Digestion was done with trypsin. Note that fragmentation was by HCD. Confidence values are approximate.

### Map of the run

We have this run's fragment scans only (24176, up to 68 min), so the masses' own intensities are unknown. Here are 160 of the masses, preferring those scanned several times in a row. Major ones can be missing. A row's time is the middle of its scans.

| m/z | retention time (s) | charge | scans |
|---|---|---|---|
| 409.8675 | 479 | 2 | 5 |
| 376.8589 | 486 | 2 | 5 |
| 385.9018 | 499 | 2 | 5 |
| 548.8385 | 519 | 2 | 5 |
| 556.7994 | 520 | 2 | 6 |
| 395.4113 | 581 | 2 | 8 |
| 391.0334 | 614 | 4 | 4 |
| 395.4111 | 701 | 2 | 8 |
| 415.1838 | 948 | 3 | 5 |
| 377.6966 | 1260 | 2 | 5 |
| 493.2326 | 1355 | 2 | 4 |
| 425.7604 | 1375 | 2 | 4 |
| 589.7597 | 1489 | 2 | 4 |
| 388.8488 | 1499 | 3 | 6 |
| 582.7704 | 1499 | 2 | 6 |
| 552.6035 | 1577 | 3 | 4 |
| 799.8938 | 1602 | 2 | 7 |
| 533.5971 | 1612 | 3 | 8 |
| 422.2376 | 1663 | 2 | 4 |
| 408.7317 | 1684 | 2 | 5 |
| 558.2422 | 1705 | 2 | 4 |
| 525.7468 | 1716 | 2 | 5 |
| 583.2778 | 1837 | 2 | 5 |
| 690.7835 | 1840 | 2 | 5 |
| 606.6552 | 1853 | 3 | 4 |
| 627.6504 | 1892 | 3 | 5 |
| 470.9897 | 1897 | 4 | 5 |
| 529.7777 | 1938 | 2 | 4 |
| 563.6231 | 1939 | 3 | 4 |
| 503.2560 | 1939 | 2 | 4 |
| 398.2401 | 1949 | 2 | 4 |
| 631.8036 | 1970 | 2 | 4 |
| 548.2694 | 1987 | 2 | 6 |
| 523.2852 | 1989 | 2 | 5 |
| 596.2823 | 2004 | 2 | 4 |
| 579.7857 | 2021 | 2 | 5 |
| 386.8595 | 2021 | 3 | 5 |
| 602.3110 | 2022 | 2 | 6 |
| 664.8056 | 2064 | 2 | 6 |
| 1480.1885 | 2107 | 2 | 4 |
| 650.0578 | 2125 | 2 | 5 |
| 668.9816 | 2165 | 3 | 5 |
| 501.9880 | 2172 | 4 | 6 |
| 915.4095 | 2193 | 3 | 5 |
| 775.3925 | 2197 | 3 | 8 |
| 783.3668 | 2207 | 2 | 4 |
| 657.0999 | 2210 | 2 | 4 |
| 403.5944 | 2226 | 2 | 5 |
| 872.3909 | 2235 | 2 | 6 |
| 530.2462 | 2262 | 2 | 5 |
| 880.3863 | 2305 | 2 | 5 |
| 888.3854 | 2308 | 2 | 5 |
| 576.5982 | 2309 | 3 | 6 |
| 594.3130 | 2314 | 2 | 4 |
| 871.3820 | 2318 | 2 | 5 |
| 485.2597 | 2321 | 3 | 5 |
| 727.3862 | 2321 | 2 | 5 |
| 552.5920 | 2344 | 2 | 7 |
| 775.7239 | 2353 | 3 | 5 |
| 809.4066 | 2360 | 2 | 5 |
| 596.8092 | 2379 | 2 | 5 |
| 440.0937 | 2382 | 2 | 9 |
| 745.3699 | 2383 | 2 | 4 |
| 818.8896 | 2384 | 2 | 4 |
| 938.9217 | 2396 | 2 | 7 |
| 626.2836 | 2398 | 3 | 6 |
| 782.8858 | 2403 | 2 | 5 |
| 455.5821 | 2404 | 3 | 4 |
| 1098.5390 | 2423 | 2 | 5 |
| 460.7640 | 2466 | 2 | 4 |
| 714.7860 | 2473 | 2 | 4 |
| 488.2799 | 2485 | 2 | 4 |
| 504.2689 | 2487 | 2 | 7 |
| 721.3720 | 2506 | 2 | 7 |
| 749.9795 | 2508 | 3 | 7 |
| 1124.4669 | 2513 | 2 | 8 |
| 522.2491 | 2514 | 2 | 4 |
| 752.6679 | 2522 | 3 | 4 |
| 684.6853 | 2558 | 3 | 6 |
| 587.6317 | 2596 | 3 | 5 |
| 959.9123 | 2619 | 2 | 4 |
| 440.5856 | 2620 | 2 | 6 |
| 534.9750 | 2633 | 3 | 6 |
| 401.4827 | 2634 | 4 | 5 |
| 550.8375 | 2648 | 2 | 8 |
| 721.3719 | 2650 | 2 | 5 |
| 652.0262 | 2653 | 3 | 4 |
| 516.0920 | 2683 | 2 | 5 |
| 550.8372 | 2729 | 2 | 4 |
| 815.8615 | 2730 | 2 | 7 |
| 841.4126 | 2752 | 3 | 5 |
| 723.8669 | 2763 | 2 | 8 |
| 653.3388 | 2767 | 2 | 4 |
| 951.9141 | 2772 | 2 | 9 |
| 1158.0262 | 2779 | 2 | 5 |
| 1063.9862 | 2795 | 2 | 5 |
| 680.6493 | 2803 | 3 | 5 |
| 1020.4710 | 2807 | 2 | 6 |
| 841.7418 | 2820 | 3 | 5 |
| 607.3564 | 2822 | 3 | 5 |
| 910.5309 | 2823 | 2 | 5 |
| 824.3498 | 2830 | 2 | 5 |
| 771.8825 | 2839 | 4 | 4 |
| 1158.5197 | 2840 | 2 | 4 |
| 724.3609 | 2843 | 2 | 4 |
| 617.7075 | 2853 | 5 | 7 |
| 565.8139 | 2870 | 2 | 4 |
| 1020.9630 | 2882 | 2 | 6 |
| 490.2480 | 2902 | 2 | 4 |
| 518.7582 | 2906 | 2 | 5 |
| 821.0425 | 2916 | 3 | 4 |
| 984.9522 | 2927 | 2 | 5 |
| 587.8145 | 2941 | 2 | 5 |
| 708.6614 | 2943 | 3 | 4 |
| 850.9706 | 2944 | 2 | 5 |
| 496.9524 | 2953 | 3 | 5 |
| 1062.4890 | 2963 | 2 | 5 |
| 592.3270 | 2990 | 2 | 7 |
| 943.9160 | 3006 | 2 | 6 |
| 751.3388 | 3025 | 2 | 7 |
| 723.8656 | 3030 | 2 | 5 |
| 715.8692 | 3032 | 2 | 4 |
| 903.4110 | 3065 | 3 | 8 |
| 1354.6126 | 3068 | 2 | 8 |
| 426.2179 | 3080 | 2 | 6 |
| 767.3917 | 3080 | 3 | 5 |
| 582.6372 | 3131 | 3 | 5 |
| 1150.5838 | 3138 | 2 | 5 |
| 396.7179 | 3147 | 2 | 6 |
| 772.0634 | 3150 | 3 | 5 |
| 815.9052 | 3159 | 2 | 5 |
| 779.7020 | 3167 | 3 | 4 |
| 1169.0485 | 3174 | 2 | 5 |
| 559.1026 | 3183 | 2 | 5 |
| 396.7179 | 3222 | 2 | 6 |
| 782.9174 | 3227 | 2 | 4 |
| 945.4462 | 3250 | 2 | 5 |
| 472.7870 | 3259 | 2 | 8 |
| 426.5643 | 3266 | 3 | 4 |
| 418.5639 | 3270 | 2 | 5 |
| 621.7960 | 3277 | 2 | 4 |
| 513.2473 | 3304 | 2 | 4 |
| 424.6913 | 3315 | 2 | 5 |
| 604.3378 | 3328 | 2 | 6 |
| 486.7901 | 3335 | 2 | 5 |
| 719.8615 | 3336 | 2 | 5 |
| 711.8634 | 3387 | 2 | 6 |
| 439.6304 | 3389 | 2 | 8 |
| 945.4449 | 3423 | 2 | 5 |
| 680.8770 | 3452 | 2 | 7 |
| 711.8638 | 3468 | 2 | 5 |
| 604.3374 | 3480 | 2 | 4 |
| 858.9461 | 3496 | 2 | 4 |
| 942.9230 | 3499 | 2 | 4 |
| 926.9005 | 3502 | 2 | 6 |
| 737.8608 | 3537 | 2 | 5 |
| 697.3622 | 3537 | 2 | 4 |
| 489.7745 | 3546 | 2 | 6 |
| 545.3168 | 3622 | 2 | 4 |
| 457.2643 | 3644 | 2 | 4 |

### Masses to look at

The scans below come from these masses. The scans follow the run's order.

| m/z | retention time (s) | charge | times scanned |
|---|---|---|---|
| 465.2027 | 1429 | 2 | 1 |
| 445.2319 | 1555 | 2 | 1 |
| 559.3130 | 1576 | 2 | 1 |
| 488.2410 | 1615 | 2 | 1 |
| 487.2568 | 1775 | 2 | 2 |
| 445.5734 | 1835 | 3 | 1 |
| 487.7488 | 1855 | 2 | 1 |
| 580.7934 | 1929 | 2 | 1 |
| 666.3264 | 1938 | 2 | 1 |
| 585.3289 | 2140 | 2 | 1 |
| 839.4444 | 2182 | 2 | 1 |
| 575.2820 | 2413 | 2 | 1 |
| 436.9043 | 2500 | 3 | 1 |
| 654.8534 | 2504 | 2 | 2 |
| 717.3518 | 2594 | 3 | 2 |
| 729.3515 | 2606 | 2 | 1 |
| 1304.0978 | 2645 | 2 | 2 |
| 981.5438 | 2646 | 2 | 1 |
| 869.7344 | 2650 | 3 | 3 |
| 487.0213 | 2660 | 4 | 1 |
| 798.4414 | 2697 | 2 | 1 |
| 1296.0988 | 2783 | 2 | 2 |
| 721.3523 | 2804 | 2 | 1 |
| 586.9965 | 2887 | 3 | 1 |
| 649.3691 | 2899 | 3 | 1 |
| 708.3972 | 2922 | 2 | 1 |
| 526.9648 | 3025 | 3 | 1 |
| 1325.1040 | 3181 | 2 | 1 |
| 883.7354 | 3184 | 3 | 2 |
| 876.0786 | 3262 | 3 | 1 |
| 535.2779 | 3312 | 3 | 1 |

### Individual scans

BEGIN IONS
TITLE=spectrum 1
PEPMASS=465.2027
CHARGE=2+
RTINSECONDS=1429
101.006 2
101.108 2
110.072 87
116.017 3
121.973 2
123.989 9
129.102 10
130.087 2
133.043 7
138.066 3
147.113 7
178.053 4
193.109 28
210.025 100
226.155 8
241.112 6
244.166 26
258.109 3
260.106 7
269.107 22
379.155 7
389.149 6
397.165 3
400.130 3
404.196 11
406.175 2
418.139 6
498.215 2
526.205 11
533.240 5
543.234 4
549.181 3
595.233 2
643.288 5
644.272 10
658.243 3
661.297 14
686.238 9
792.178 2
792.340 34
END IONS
Assignments: 101.108 = imm. K | 110.072 = imm. H | 129.102 = y1-H2O | 130.087 = y1-NH3 | 133.043 = imm. C(cam) | 147.113 = y1 | 226.155 = y2-H2O | 241.112 = a2 | 244.166 = y2 | 258.109 = int. QE | 260.106 = int. MQ | 269.107 = b2 | 379.155 = b3-H2O | 389.149 = int. MQE | 397.165 = b3 | 400.130 = int. QEC[+57.0215]-H2O | 404.196 = y3 | 418.139 = int. QEC[+57.0215] | 498.215 = a4 | 526.205 = b4 | 533.240 = y4 | 549.181 = int. MQEC[+57.0215] | 643.288 = y5-H2O | 644.272 = y5-NH3 | 658.243 = a5 | 661.297 = y5 | 686.238 = b5 | 792.340 = y6
Peptide call: HMQEC[+57.0215]PK (confidence 99%)

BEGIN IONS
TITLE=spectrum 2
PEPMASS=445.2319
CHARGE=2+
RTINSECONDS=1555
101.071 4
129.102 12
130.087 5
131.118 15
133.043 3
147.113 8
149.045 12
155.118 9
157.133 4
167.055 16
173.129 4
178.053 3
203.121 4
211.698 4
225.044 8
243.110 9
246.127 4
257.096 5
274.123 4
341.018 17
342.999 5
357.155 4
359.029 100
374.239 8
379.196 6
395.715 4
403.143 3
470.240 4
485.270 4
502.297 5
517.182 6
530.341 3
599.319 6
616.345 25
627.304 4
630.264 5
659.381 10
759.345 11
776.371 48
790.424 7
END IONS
Assignments: 101.071 = imm. Q | 129.102 = y1-H2O | 130.087 = y1-NH3 | 133.043 = imm. C(cam) | 147.113 = y1 | 246.127 = a2 | 274.123 = b2 | 374.239 = y3 | 485.270 = y4-NH3 | 502.297 = y4 | 517.182 = int. C[+57.0215]NQN | 599.319 = y5-NH3 | 616.345 = y5 | 630.264 = b5 | 759.345 = y6-NH3 | 776.371 = y6
Peptide call: IC[+57.0215]NQNLK (confidence 99%)

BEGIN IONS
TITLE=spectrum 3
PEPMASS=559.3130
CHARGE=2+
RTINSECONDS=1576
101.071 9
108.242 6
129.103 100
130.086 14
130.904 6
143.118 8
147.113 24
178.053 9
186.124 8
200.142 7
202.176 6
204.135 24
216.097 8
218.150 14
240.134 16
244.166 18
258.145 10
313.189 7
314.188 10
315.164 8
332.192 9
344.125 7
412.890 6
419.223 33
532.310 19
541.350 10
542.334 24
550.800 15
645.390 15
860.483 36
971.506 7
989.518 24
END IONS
Assignments: 101.071 = imm. Q | 129.103 = y1-H2O | 130.086 = y1-NH3 | 147.113 = y1 | 186.124 = y2-H2O | 204.135 = y2 | 216.097 = int. SQ | 240.134 = b2-H2O | 258.145 = b2 | 315.164 = y3-NH3 | 332.192 = y3 | 419.223 = y4 | 532.310 = y5 | 550.800 = p-NH3(2+) | 645.390 = y6 | 860.483 = y8 | 971.506 = b9 | 989.518 = y9
Peptide call: KESQLISQGK (confidence 99%)

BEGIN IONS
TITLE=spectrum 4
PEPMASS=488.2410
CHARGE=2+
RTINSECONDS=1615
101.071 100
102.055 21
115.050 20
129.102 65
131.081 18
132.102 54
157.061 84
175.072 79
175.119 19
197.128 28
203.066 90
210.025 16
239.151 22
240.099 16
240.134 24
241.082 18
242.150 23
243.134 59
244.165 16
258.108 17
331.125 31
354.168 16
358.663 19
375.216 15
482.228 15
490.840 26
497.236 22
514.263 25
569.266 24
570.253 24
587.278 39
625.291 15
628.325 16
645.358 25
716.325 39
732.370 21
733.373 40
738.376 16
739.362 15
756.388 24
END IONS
Assignments: no ion series assigned
Peptide call: not identified

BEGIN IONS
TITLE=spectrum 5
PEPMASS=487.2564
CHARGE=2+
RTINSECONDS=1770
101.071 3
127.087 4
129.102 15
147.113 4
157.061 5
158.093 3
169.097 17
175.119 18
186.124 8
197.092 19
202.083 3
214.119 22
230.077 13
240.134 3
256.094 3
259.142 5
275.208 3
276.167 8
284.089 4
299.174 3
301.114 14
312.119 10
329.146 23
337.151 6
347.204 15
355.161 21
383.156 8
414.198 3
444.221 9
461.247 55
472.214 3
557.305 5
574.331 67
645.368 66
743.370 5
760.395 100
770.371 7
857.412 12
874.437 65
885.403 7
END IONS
Assignments: 158.093 = y1-NH3 | 175.119 = y1 | 186.124 = a2 | 197.092 = b2-NH3 | 202.083 = int. ND-CO | 214.119 = b2 | 230.077 = int. ND | 259.142 = y2-NH3 | 276.167 = y2 | 299.174 = int. ALN | 301.114 = int. NDA | 312.119 = b3-NH3 | 329.146 = b3 | 347.204 = y3 | 383.156 = b4-NH3 | 414.198 = int. NDAL | 444.221 = y4-NH3 | 461.247 = y4 | 557.305 = y5-NH3 | 574.331 = y5 | 645.368 = y6 | 743.370 = y7-NH3 | 760.395 = y7 | 857.412 = y8-NH3 | 874.437 = y8
Peptide call: VNDALNATR (confidence 99%)

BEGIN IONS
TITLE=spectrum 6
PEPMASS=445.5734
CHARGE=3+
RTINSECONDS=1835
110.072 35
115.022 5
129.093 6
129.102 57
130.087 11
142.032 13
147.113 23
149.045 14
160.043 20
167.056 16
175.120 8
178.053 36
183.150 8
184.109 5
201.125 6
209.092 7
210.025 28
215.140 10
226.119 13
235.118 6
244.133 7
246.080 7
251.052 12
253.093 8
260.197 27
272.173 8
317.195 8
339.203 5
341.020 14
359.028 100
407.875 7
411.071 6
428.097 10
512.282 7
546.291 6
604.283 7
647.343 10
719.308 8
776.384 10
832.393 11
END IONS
Assignments: 110.072 = imm. H | 129.102 = y1-H2O | 130.087 = y1-NH3 | 147.113 = y1 | 226.119 = b2-H2O | 244.133 = b2 | 260.197 = y2 | 339.203 = b3-H2O | 512.282 = y4 | 546.291 = y9(2+)
Peptide call: DKLDLTHHDLK (confidence 85%); alternatively something else (confidence 15%)

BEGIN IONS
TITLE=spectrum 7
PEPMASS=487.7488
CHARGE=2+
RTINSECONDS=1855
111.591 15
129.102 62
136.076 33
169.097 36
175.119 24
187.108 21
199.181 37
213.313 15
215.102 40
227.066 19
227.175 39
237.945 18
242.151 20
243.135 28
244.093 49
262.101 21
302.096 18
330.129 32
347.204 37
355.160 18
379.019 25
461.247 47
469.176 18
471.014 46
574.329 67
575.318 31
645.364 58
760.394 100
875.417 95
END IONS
Compared with scan 5, the neutral mass is about 0.98 Da heavier. The peaks in common include that scan's y1, y3, y4, y5, y6 and y7. Shifted by that mass: that scan's b2 to 215.102, b3 to 330.129, y8 to 875.417.
Assignments: 175.119 = y1 | 187.108 = a2 | 215.102 = b2 | 302.096 = int. N[+0.9840]DA | 330.129 = b3 | 347.204 = y3 | 461.247 = y4 | 574.329 = y5 | 645.364 = y6 | 760.394 = y7 | 875.417 = y8
Peptide call: VN[+0.9840]DALNATR (confidence 99%)

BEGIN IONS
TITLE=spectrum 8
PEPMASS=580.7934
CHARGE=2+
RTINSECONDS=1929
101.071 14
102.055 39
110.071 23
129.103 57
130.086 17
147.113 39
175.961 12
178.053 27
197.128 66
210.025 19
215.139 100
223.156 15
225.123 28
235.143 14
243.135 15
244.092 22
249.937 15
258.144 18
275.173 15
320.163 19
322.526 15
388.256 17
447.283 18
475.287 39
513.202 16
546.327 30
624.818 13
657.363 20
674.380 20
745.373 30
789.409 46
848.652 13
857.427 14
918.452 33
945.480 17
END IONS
Assignments: 101.071 = imm. Q | 102.055 = a1 | 129.103 = y1-H2O | 130.086 = y1-NH3 | 147.113 = y1 | 215.139 = a2 | 225.123 = b2-H2O | 243.135 = b2 | 244.092 = int. DQ | 258.144 = y2-NH3 | 275.173 = y2 | 388.256 = y3 | 475.287 = y4 | 546.327 = y5 | 657.363 = y6-NH3 | 674.380 = y6 | 789.409 = y7 | 918.452 = y8
Peptide call: ELEDQASLQK (confidence 99%)

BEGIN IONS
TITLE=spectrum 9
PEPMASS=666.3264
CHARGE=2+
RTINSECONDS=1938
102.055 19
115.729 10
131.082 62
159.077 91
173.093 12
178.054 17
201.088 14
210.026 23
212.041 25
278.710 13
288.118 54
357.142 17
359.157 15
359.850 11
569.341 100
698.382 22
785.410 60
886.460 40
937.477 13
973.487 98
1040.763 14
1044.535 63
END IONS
Assignments: 102.055 = imm. E | 131.082 = a2 | 159.077 = b2 | 173.093 = int. AE-CO | 201.088 = int. AE | 288.118 = b3 | 359.157 = b4 | 569.341 = y5 | 698.382 = y6 | 785.410 = y7 | 886.460 = y8 | 973.487 = y9 | 1044.535 = y10
Peptide call: SAEASTSEPSPLR (confidence 99%)

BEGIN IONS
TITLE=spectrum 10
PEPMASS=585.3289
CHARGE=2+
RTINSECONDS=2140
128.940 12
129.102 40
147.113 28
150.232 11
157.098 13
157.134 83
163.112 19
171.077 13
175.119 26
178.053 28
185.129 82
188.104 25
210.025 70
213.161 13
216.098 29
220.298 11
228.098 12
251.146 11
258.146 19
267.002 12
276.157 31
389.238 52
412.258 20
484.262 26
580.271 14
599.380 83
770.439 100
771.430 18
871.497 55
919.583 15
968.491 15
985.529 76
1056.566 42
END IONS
Assignments: 129.102 = y1-H2O | 147.113 = y1 | 157.134 = a2 | 185.129 = b2 | 188.104 = int. NT-CO | 216.098 = int. NT | 258.146 = y2-H2O | 276.157 = y2 | 389.238 = y3 | 484.262 = y9-H2O(2+) | 599.380 = y5 | 770.439 = y7 | 871.497 = y8 | 968.491 = y9-NH3 | 985.529 = y9 | 1056.566 = y10
Peptide call: LANTGNPIIEK (confidence 99%)

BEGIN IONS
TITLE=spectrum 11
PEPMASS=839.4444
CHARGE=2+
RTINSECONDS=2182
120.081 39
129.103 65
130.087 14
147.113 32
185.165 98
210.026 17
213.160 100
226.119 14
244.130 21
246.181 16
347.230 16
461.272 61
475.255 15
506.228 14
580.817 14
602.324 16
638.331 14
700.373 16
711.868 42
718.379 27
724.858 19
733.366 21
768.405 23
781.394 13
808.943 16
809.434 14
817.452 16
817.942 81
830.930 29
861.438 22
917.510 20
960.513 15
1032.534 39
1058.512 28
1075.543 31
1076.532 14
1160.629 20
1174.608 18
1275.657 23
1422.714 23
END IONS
Assignments: 120.081 = imm. F | 129.103 = y1-H2O | 130.087 = y1-NH3 | 147.113 = y1 | 185.165 = a2 | 213.160 = b2 | 244.130 = int. DK | 246.181 = y2 | 347.230 = y3 | 461.272 = y4 | 475.255 = b4 | 506.228 = int. FDKD | 602.324 = y10(2+) | 700.373 = b6-H2O | 718.379 = b6 | 724.858 = y12-NH3(2+) | 733.366 = y12(2+) | 781.394 = y13-NH3(2+) | 817.452 = b7 | 830.930 = p-NH3(2+) | 861.438 = y7 | 960.513 = y8 | 1058.512 = y9-NH3 | 1075.543 = y9
Peptide call: VLFDKDVNER[+0.9840]NTVK (confidence 80%); alternatively VLFDKDVNERN[+0.9840]TVK (confidence 10%)

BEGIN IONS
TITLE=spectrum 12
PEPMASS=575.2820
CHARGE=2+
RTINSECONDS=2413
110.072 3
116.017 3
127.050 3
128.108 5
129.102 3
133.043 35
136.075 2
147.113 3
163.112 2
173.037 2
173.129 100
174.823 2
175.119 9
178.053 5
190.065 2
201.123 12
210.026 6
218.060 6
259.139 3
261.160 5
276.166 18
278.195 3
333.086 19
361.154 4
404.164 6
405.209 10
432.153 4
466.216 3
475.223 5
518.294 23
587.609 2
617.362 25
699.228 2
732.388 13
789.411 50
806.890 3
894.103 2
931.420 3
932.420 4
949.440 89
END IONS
Assignments: 133.043 = imm. C(cam) | 173.129 = a2 | 175.119 = y1 | 190.065 = int. C[+57.0215]G-CO | 201.123 = b2 | 218.060 = int. C[+57.0215]G | 259.139 = y2-NH3 | 276.166 = y2 | 333.086 = int. C[+57.0215]GD | 361.154 = b3 | 405.209 = y3 | 432.153 = int. C[+57.0215]GDV | 466.216 = y8-H2O(2+) | 475.223 = y8(2+) | 518.294 = y4 | 617.362 = y5 | 732.388 = y6 | 789.411 = y7 | 932.420 = y8-NH3 | 949.440 = y8
Peptide call: SIC[+57.0215]GDVLETR (confidence 99%)

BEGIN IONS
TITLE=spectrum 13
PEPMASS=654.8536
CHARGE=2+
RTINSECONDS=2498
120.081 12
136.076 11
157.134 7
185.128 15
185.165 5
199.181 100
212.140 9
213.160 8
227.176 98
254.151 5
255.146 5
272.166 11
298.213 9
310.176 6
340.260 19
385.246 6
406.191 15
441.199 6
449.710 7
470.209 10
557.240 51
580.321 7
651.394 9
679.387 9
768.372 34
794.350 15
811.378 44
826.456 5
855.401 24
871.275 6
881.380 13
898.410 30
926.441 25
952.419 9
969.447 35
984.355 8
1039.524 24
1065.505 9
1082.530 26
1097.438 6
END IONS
Assignments: 136.076 = imm. Y | 157.134 = int. LA-CO | 185.128 = int. LA | 199.181 = a2 | 227.176 = b2 | 255.146 = int. PR[+0.9840] | 298.213 = int. LLA | 310.176 = y2 | 340.260 = b3 | 385.246 = int. LLAS | 406.191 = y6(2+) | 441.199 = y7-NH3(2+) | 449.710 = y7(2+) | 470.209 = y3 | 557.240 = y4 | 794.350 = y6-NH3 | 811.378 = y6 | 881.380 = y7-NH3 | 898.410 = y7 | 952.419 = y8-NH3 | 969.447 = y8 | 1065.505 = y9-NH3 | 1082.530 = y9
Peptide call: LLLASPR[+0.9840]SC[+57.0215]YK (confidence 90%)

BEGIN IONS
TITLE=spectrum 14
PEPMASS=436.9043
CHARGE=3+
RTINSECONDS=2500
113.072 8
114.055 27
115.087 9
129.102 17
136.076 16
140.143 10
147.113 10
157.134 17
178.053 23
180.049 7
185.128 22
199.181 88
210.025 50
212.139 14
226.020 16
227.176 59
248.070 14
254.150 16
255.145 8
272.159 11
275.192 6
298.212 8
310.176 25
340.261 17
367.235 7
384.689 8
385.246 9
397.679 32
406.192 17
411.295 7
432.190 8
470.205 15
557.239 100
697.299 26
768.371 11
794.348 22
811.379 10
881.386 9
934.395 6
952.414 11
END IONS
The same neutral mass as scan 13, in a different charge state and at about the same time. Recurring here: that scan's b2, b3, y2, y3, y4, y6 and y6(2+).
Assignments: 129.102 = y1-H2O | 136.076 = imm. Y | 147.113 = y1 | 157.134 = int. LA-CO | 185.128 = int. LA | 199.181 = a2 | 227.176 = b2 | 248.070 = int. SC[+57.0215] | 254.150 = int. LAS-H2O | 255.145 = int. PR[+0.9840] | 272.159 = int. LAS | 298.212 = int. LLA | 310.176 = y2 | 340.261 = b3 | 385.246 = int. LLAS | 397.679 = y6-NH3(2+) | 406.192 = y6(2+) | 411.295 = b4 | 470.205 = y3 | 557.239 = y4 | 697.299 = y5-NH3 | 794.348 = y6-NH3 | 811.379 = y6 | 881.386 = y7-NH3 | 952.414 = y8-NH3
Peptide call: LLLASPR[+0.9840]SC[+57.0215]YK (confidence 90%)

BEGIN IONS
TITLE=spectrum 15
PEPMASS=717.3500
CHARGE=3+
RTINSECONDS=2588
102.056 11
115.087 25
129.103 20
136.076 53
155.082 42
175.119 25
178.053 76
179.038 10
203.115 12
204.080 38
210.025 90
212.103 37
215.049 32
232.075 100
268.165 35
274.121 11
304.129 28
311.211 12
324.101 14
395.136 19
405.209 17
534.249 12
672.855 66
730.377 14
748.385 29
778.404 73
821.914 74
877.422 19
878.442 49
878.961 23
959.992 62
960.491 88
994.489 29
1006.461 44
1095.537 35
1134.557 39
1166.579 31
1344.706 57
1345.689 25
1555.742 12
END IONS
Assignments: 102.056 = imm. E | 136.076 = imm. Y | 175.119 = y1 | 204.080 = a2 | 212.103 = int. PN | 232.075 = b2 | 324.101 = int. C[+57.0215]Y | 395.136 = b3 | 405.209 = y3 | 534.249 = y4 | 672.855 = y11(2+) | 730.377 = y6-H2O | 748.385 = y6 | 778.404 = y13(2+) | 821.914 = y14(2+) | 877.422 = y7 | 959.992 = y16(2+) | 960.491 = y16(2+) iso1 | 1006.461 = y8 | 1134.557 = y9 | 1344.706 = y11
Peptide call: AC[+57.0215]YLSPNPLKEETLETER (confidence 99%)

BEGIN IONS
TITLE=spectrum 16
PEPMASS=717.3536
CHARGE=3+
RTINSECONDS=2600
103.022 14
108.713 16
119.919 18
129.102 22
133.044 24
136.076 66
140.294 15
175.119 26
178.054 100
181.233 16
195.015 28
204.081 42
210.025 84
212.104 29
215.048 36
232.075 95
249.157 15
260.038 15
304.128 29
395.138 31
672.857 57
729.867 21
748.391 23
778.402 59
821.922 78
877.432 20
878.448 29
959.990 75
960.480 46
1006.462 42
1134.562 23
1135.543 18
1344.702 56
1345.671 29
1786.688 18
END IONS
The same precursor as scan 15 and at about the same time. Recurring here: scan 15's y7, y8, y9, y11, y11(2+), y13(2+), y14(2+) and y16(2+).
Assignments: 133.044 = imm. C(cam) | 136.076 = imm. Y | 175.119 = y1 | 204.081 = a2 | 212.104 = int. PN | 232.075 = b2 | 395.138 = b3 | 672.857 = y11(2+) | 729.867 = y12(2+) | 748.391 = y6 | 778.402 = y13(2+) | 821.922 = y14(2+) | 877.432 = y7 | 878.448 = y15(2+) | 959.990 = y16(2+) | 1006.462 = y8 | 1134.562 = y9 | 1344.702 = y11
Peptide call: AC[+57.0215]YLSPNPLKEETLETER (confidence 99%)

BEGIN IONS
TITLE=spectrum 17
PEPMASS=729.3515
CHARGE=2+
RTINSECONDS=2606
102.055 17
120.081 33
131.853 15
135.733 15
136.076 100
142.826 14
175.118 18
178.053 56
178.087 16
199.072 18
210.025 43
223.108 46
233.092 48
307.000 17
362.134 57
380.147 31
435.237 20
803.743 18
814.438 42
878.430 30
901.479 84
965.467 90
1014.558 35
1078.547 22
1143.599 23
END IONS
Assignments: 102.055 = imm. E | 136.076 = imm. Y | 175.118 = y1 | 223.108 = a2 | 233.092 = b2-H2O | 362.134 = b3-H2O | 380.147 = b3 | 435.237 = y3 | 814.438 = y7-CH4SO | 878.430 = y7 | 965.467 = y8 | 1014.558 = y9-CH4SO | 1078.547 = y9 | 1143.599 = y10-CH4SO
Peptide call: YSELSSNELLM[+15.9949]R (confidence 90%)

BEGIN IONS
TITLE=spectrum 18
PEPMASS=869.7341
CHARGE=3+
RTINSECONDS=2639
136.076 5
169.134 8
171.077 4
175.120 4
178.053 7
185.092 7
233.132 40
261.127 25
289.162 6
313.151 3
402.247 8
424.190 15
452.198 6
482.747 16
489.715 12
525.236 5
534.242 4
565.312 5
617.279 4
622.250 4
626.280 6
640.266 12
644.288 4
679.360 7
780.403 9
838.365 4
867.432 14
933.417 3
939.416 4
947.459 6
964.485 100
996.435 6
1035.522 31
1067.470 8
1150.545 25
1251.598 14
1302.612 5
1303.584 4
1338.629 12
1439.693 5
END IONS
Assignments: 136.076 = imm. Y | 175.120 = y1 | 185.092 = int. PS | 233.132 = a2 | 261.127 = b2 | 289.162 = y2 | 402.247 = y3 | 424.190 = b3 | 482.747 = y8(2+) | 525.236 = b4 | 565.312 = y4 | 622.250 = b5-H2O | 640.266 = b5 | 679.360 = y5 | 780.403 = y6 | 838.365 = b7 | 867.432 = y7 | 939.416 = b8 | 947.459 = y8-NH3 | 964.485 = y8 | 996.435 = b9 | 1035.522 = y9 | 1067.470 = b10 | 1150.545 = y10 | 1251.598 = y11 | 1338.629 = y12
Peptide call: M[+15.9949]IYTDPTTGATTSTDAPSTNYLNR (confidence 99%)

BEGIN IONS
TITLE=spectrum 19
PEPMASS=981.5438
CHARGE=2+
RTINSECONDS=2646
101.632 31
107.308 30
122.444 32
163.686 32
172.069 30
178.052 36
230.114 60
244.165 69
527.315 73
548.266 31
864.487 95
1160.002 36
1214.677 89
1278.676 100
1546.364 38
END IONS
Assignments: no ion series assigned
Peptide call: unassigned

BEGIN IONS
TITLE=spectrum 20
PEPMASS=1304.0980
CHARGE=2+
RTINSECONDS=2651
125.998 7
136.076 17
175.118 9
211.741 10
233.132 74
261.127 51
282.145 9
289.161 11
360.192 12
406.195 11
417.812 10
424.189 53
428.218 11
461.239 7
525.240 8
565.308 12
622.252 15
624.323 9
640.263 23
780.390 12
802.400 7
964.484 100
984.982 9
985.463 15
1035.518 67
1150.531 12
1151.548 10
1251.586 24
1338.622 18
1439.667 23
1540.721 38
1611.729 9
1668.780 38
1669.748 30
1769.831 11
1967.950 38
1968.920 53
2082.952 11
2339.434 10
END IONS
Same neutral mass as scan 18, at another charge and at about the same time. Recurring here: scan 18's y1, y2, y4, y6, y8, y9, y11 and y12.
Assignments: 136.076 = imm. Y | 175.118 = y1 | 233.132 = a2 | 261.127 = b2 | 289.161 = y2 | 360.192 = b3-CH4SO | 424.189 = b3 | 461.239 = b4-CH4SO | 525.240 = b4 | 565.308 = y4 | 622.252 = b5-H2O | 640.263 = b5 | 780.390 = y6 | 964.484 = y8 | 1035.518 = y9 | 1251.586 = y11 | 1338.622 = y12 | 1439.667 = y13 | 1540.721 = y14 | 1668.780 = y16 | 1769.831 = y17 | 2082.952 = y20
Peptide call: M[+15.9949]IYTDPTTGATTSTDAPSTNYLNR (confidence 99%)

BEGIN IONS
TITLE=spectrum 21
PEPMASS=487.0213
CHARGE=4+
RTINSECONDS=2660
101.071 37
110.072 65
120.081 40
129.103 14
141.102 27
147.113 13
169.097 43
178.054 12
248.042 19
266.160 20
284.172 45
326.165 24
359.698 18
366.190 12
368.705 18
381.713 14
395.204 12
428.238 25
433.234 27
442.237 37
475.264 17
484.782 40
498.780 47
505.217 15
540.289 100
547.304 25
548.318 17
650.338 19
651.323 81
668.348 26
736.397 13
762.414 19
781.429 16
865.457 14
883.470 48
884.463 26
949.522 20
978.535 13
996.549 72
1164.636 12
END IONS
Assignments: 101.071 = imm. Q | 110.072 = imm. H | 120.081 = imm. F | 129.103 = y1-H2O | 141.102 = int. PA-CO | 147.113 = y1 | 169.097 = int. PA | 266.160 = y2-H2O | 284.172 = y2 | 326.165 = y6-NH3(2+) | 359.698 = b7-H2O(2+) | 368.705 = b7(2+) | 395.204 = y3-NH3 | 433.234 = b8-H2O(2+) | 442.237 = b8(2+) | 475.264 = y9(2+) | 498.780 = b9(2+) | 540.289 = y5 | 547.304 = b10(2+) | 548.318 = b5 | 651.323 = y6-NH3 | 668.348 = y6 | 736.397 = b7 | 781.429 = y7 | 865.457 = b8-H2O | 883.470 = b8 | 949.522 = y9 | 978.535 = b9-H2O | 996.549 = b9 | 1164.636 = b11
Peptide call: PSLIHSTFLPALQGAQHK (confidence 99%)

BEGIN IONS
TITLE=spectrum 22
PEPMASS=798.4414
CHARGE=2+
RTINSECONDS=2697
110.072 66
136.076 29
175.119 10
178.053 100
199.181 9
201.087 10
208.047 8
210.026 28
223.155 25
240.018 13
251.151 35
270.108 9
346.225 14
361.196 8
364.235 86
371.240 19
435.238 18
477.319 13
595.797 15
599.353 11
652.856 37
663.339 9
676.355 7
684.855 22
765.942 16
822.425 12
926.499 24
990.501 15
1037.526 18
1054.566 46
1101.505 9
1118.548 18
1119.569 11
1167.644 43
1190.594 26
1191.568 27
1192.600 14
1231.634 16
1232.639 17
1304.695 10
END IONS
Assignments: 110.072 = imm. H | 175.119 = y1 | 199.181 = a2 | 346.225 = b3-H2O | 364.235 = b3 | 371.240 = y3-CH4SO | 435.238 = y3 | 477.319 = b4 | 599.353 = y5-CH4SO | 652.856 = y11-CH4SO(2+) | 663.339 = y5 | 676.355 = y11-NH3(2+) | 684.855 = y11(2+) | 765.942 = p-CH4SO(2+) | 926.499 = y8-CH4SO | 990.501 = y8 | 1054.566 = y9-CH4SO | 1118.548 = y9 | 1167.644 = y10-CH4SO | 1231.634 = y10 | 1232.639 = y10 iso1
Peptide call: LIHLQNNVLDIM[+15.9949]R selected as M+1 (confidence 99%)

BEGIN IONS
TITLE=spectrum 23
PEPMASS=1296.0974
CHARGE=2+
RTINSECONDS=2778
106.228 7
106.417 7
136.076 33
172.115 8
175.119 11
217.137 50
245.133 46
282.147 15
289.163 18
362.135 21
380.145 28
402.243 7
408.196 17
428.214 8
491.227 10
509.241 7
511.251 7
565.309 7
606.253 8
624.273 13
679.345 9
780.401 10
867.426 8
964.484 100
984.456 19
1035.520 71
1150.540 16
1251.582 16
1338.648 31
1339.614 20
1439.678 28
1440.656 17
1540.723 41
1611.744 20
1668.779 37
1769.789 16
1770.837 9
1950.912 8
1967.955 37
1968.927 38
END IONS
Against scan 18, the neutral mass is about 16.00 Da lighter. The peaks in common include that scan's y5, y6, y7, y8, y9, y10, y11 and y12. Shifted by that mass: that scan's b2 to 245.133, b3 to 408.196, b4 to 509.241, b5 to 624.273.
Assignments: 136.076 = imm. Y | 175.119 = y1 | 217.137 = a2 | 245.133 = b2 | 289.163 = y2 | 362.135 = int. YTD-H2O | 380.145 = int. YTD | 402.243 = y3 | 408.196 = b3 | 428.214 = int. PTTGA | 491.227 = b4-H2O | 509.241 = b4 | 565.309 = y4 | 606.253 = b5-H2O | 624.273 = b5 | 679.345 = y5 | 780.401 = y6 | 867.426 = y7 | 964.484 = y8 | 984.456 = y19(2+) | 1035.520 = y9 | 1150.540 = y10 | 1251.582 = y11 | 1338.648 = y12 | 1439.678 = y13 | 1540.723 = y14 | 1611.744 = y15 | 1668.779 = y16 | 1950.912 = y19-NH3 | 1967.955 = y19
Peptide call: MIYTDPTTGATTSTDAPSTNYLNR (confidence 99%)

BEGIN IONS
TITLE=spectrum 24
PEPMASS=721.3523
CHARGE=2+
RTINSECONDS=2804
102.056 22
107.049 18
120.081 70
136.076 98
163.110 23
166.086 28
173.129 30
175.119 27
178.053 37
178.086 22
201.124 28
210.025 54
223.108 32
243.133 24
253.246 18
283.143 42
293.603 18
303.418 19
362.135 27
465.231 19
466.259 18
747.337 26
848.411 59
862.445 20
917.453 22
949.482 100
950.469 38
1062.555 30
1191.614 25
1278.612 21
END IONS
Compared with scan 17, the neutral mass is about 16.00 Da lighter. Recurring here: that scan's y1. Shifted by that mass: that scan's y7 to 862.445, y8 to 949.482, y9 to 1062.555.
Assignments: 102.056 = imm. E | 136.076 = imm. Y | 175.119 = y1 | 223.108 = a2 | 362.135 = b3-H2O | 862.445 = y7 | 949.482 = y8 | 1062.555 = y9 | 1191.614 = y10 | 1278.612 = y11
Peptide call: YSELSSNELLMR (confidence 99%)

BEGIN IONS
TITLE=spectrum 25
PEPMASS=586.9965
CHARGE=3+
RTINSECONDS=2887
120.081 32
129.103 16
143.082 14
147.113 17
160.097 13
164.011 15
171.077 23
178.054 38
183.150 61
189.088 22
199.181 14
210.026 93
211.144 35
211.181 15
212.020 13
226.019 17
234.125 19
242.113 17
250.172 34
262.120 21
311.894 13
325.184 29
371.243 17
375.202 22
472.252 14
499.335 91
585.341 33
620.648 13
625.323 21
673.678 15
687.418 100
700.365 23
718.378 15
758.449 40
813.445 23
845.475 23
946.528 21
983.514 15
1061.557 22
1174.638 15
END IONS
Assignments: 120.081 = imm. F | 129.103 = y1-H2O | 147.113 = y1 | 171.077 = int. TS-H2O | 183.150 = a2 | 189.088 = int. TS | 211.144 = b2 | 234.125 = int. NF-CO | 250.172 = y4(2+) | 262.120 = int. NF | 325.184 = int. PIN | 375.202 = int. INF | 472.252 = int. PINF | 499.335 = y4 | 585.341 = b5 | 687.418 = y6 | 700.365 = int. PINFLD | 718.378 = y13(2+) | 758.449 = y7 | 813.445 = b7 | 845.475 = y8 | 946.528 = y9 | 983.514 = b9-H2O | 1061.557 = y10 | 1174.638 = y11
Peptide call: LPINFLDTSATSPVRK (confidence 99%)

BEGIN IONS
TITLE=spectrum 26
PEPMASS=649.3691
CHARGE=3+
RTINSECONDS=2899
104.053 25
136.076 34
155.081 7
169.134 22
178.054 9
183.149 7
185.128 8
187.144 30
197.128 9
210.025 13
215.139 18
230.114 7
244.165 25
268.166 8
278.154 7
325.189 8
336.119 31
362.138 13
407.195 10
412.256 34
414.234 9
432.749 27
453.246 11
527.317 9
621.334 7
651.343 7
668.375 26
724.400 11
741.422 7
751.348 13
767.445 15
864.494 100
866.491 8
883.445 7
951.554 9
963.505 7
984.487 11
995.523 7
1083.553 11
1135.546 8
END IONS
Assignments: 104.053 = imm. M | 155.081 = int. GP | 169.134 = int. PV-CO | 185.128 = b2 | 197.128 = int. PV | 230.114 = int. TQ | 244.165 = y2 | 268.166 = b3-H2O | 325.189 = int. PVQ | 412.256 = y4 | 414.234 = b4 | 432.749 = y8(2+) | 453.246 = int. PVQQ | 527.317 = b5 | 621.334 = int. PVQQPA | 651.343 = y6-NH3 | 668.375 = y6 | 724.400 = b7-NH3 | 741.422 = b7 | 767.445 = y7 | 864.494 = y8 | 951.554 = b9 | 995.523 = y9
Peptide call: LATQLR[+0.9840]GPLMPVQQPAPK (confidence 90%)

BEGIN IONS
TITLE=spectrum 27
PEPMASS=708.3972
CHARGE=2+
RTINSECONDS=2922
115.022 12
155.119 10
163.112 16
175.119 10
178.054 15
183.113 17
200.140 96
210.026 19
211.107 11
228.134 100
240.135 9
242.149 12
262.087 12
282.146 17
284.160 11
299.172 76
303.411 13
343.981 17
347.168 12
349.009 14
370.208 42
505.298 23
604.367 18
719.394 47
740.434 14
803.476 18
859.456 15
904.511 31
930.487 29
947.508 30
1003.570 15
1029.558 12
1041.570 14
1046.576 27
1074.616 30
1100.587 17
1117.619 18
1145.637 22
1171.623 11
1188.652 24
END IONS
Assignments: 200.140 = a2 | 211.107 = b2-NH3 | 228.134 = b2 | 242.149 = int. AAV | 282.146 = b3-NH3 | 299.172 = b3 | 370.208 = b4 | 505.298 = y5 | 604.367 = y6 | 719.394 = y7 | 859.456 = y8-NH3 | 930.487 = y9-NH3 | 947.508 = y9 | 1029.558 = y10-NH3 | 1046.576 = y10 | 1100.587 = y11-NH3 | 1117.619 = y11 | 1171.623 = y12-NH3 | 1188.652 = y12
Peptide call: NLAAVAR[+0.9840]DVGSTIK (confidence 90%)

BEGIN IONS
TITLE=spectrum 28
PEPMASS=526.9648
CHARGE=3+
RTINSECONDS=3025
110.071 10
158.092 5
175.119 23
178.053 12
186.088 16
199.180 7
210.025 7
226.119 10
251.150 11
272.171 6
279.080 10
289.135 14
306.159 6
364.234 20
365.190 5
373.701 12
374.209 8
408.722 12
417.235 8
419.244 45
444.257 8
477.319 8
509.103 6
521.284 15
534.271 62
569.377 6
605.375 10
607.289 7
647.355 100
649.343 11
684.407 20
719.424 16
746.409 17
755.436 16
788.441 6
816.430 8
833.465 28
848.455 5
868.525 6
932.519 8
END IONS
Assignments: 110.071 = imm. H | 158.092 = y1-NH3 | 175.119 = y1 | 199.180 = a2 | 251.150 = int. IH | 289.135 = y2-NH3 | 306.159 = y2 | 364.234 = b3 | 408.722 = b7-NH3(2+) | 417.235 = b7(2+) | 419.244 = y3 | 477.319 = b4 | 521.284 = p-NH3(3+) | 534.271 = y4 | 605.375 = b5 | 647.355 = y5 | 719.424 = b6 | 816.430 = b7-NH3 | 833.465 = b7
Peptide call: LIHLQNNVLDIMR (confidence 99%)

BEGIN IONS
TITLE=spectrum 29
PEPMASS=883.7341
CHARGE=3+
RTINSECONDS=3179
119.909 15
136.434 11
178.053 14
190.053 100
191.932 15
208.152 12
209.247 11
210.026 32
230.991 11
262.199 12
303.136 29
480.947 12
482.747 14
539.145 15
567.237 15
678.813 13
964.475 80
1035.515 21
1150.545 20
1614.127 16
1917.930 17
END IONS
Relative to scan 20, this peptide measures about 42.00 Da heavier. The peaks in common include that scan's y8 and y9. Moved by the same mass: scan 20's b4 to 567.237.
Assignments: 190.053 = b1 | 303.136 = b2 | 482.747 = y8(2+) | 567.237 = b4 | 964.475 = y8 | 1035.515 = y9 | 1150.545 = y10
Peptide call: [+42.0106]-M[+15.9949]IYTDPTTGATTSTDAPSTNYLNR (confidence 90%)

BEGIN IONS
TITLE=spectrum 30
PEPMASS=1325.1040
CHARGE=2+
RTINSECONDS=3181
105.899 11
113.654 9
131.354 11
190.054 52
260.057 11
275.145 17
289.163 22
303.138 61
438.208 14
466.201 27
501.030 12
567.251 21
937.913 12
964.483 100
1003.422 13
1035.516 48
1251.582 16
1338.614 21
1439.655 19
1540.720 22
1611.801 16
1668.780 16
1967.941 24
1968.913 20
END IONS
Same neutral mass as scan 29, in a different charge state and at about the same time. Shared peaks include that scan's b1, b2, b4, y8 and y9.
Assignments: 190.054 = b1 | 275.145 = a2 | 289.163 = y2 | 303.138 = b2 | 438.208 = a3 | 466.201 = b3 | 567.251 = b4 | 964.483 = y8 | 1035.516 = y9 | 1251.582 = y11 | 1338.614 = y12 | 1439.655 = y13 | 1540.720 = y14 | 1668.780 = y16 | 1967.941 = y19
Peptide call: [+42.0106]-M[+15.9949]IYTDPTTGATTSTDAPSTNYLNR (confidence 99%)

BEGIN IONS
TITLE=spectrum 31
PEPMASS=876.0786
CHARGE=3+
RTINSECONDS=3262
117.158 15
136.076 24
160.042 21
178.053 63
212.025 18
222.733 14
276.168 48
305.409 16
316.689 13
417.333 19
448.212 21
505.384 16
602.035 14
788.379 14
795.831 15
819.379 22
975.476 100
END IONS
Assignments: 136.076 = imm. Y | 276.168 = y2 | 448.212 = y4 | 819.379 = y7 | 975.476 = y9
Peptide call: LTTPTAEELGYC[+57.0215]DSIGVEELGDTR (confidence 60%); alternatively something else (confidence 40%)

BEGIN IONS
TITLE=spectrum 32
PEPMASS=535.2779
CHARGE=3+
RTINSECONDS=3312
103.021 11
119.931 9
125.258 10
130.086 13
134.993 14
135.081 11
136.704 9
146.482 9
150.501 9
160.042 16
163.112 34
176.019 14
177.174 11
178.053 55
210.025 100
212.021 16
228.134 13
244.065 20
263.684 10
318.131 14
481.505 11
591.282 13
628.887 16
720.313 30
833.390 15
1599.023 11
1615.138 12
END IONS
Assignments: 130.086 = y1-NH3 | 318.131 = b3 | 591.282 = y5 | 720.313 = y6 | 833.390 = y7
Peptide call: TTDILNIIEDQNSK (confidence 90%)

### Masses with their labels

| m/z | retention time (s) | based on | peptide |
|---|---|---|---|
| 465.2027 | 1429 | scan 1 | HMQEC[+57.0215]PK |
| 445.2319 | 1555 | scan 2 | IC[+57.0215]NQNLK |
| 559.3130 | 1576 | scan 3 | KESQLISQGK |
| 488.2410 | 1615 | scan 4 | unlabelled |
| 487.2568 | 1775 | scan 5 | VNDALNATR |
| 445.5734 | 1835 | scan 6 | DKLDLTHHDLK |
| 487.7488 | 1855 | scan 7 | VN[+0.9840]DALNATR |
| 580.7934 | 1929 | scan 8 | ELEDQASLQK |
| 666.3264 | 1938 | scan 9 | SAEASTSEPSPLR |
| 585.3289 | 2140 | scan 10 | LANTGNPIIEK |
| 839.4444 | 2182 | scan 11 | VLFDKDVNER[+0.9840]NTVK (site uncertain) |
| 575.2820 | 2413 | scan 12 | SIC[+57.0215]GDVLETR |
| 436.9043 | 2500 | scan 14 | LLLASPR[+0.9840]SC[+57.0215]YK |
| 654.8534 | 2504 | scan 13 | LLLASPR[+0.9840]SC[+57.0215]YK |
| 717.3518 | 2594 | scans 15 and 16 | AC[+57.0215]YLSPNPLKEETLETER |
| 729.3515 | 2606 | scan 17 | YSELSSNELLM[+15.9949]R |
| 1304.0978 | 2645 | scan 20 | M[+15.9949]IYTDPTTGATTSTDAPSTNYLNR |
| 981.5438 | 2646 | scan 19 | unlabelled |
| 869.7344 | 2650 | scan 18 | M[+15.9949]IYTDPTTGATTSTDAPSTNYLNR |
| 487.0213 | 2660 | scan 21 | PSLIHSTFLPALQGAQHK |
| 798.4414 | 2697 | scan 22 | LIHLQNNVLDIM[+15.9949]R selected as M+1 |
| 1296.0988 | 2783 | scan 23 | MIYTDPTTGATTSTDAPSTNYLNR |
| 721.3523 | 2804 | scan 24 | YSELSSNELLMR |
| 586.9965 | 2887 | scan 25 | LPINFLDTSATSPVRK |
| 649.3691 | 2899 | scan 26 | LATQLR[+0.9840]GPLMPVQQPAPK |
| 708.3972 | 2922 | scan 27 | NLAAVAR[+0.9840]DVGSTIK |
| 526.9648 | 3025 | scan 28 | LIHLQNNVLDIMR |
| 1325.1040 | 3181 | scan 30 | [+42.0106]-M[+15.9949]IYTDPTTGATTSTDAPSTNYLNR |
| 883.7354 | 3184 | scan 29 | [+42.0106]-M[+15.9949]IYTDPTTGATTSTDAPSTNYLNR |
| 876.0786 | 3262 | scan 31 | LTTPTAEELGYC[+57.0215]DSIGVEELGDTR (uncertain) |
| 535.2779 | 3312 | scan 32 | TTDILNIIEDQNSK |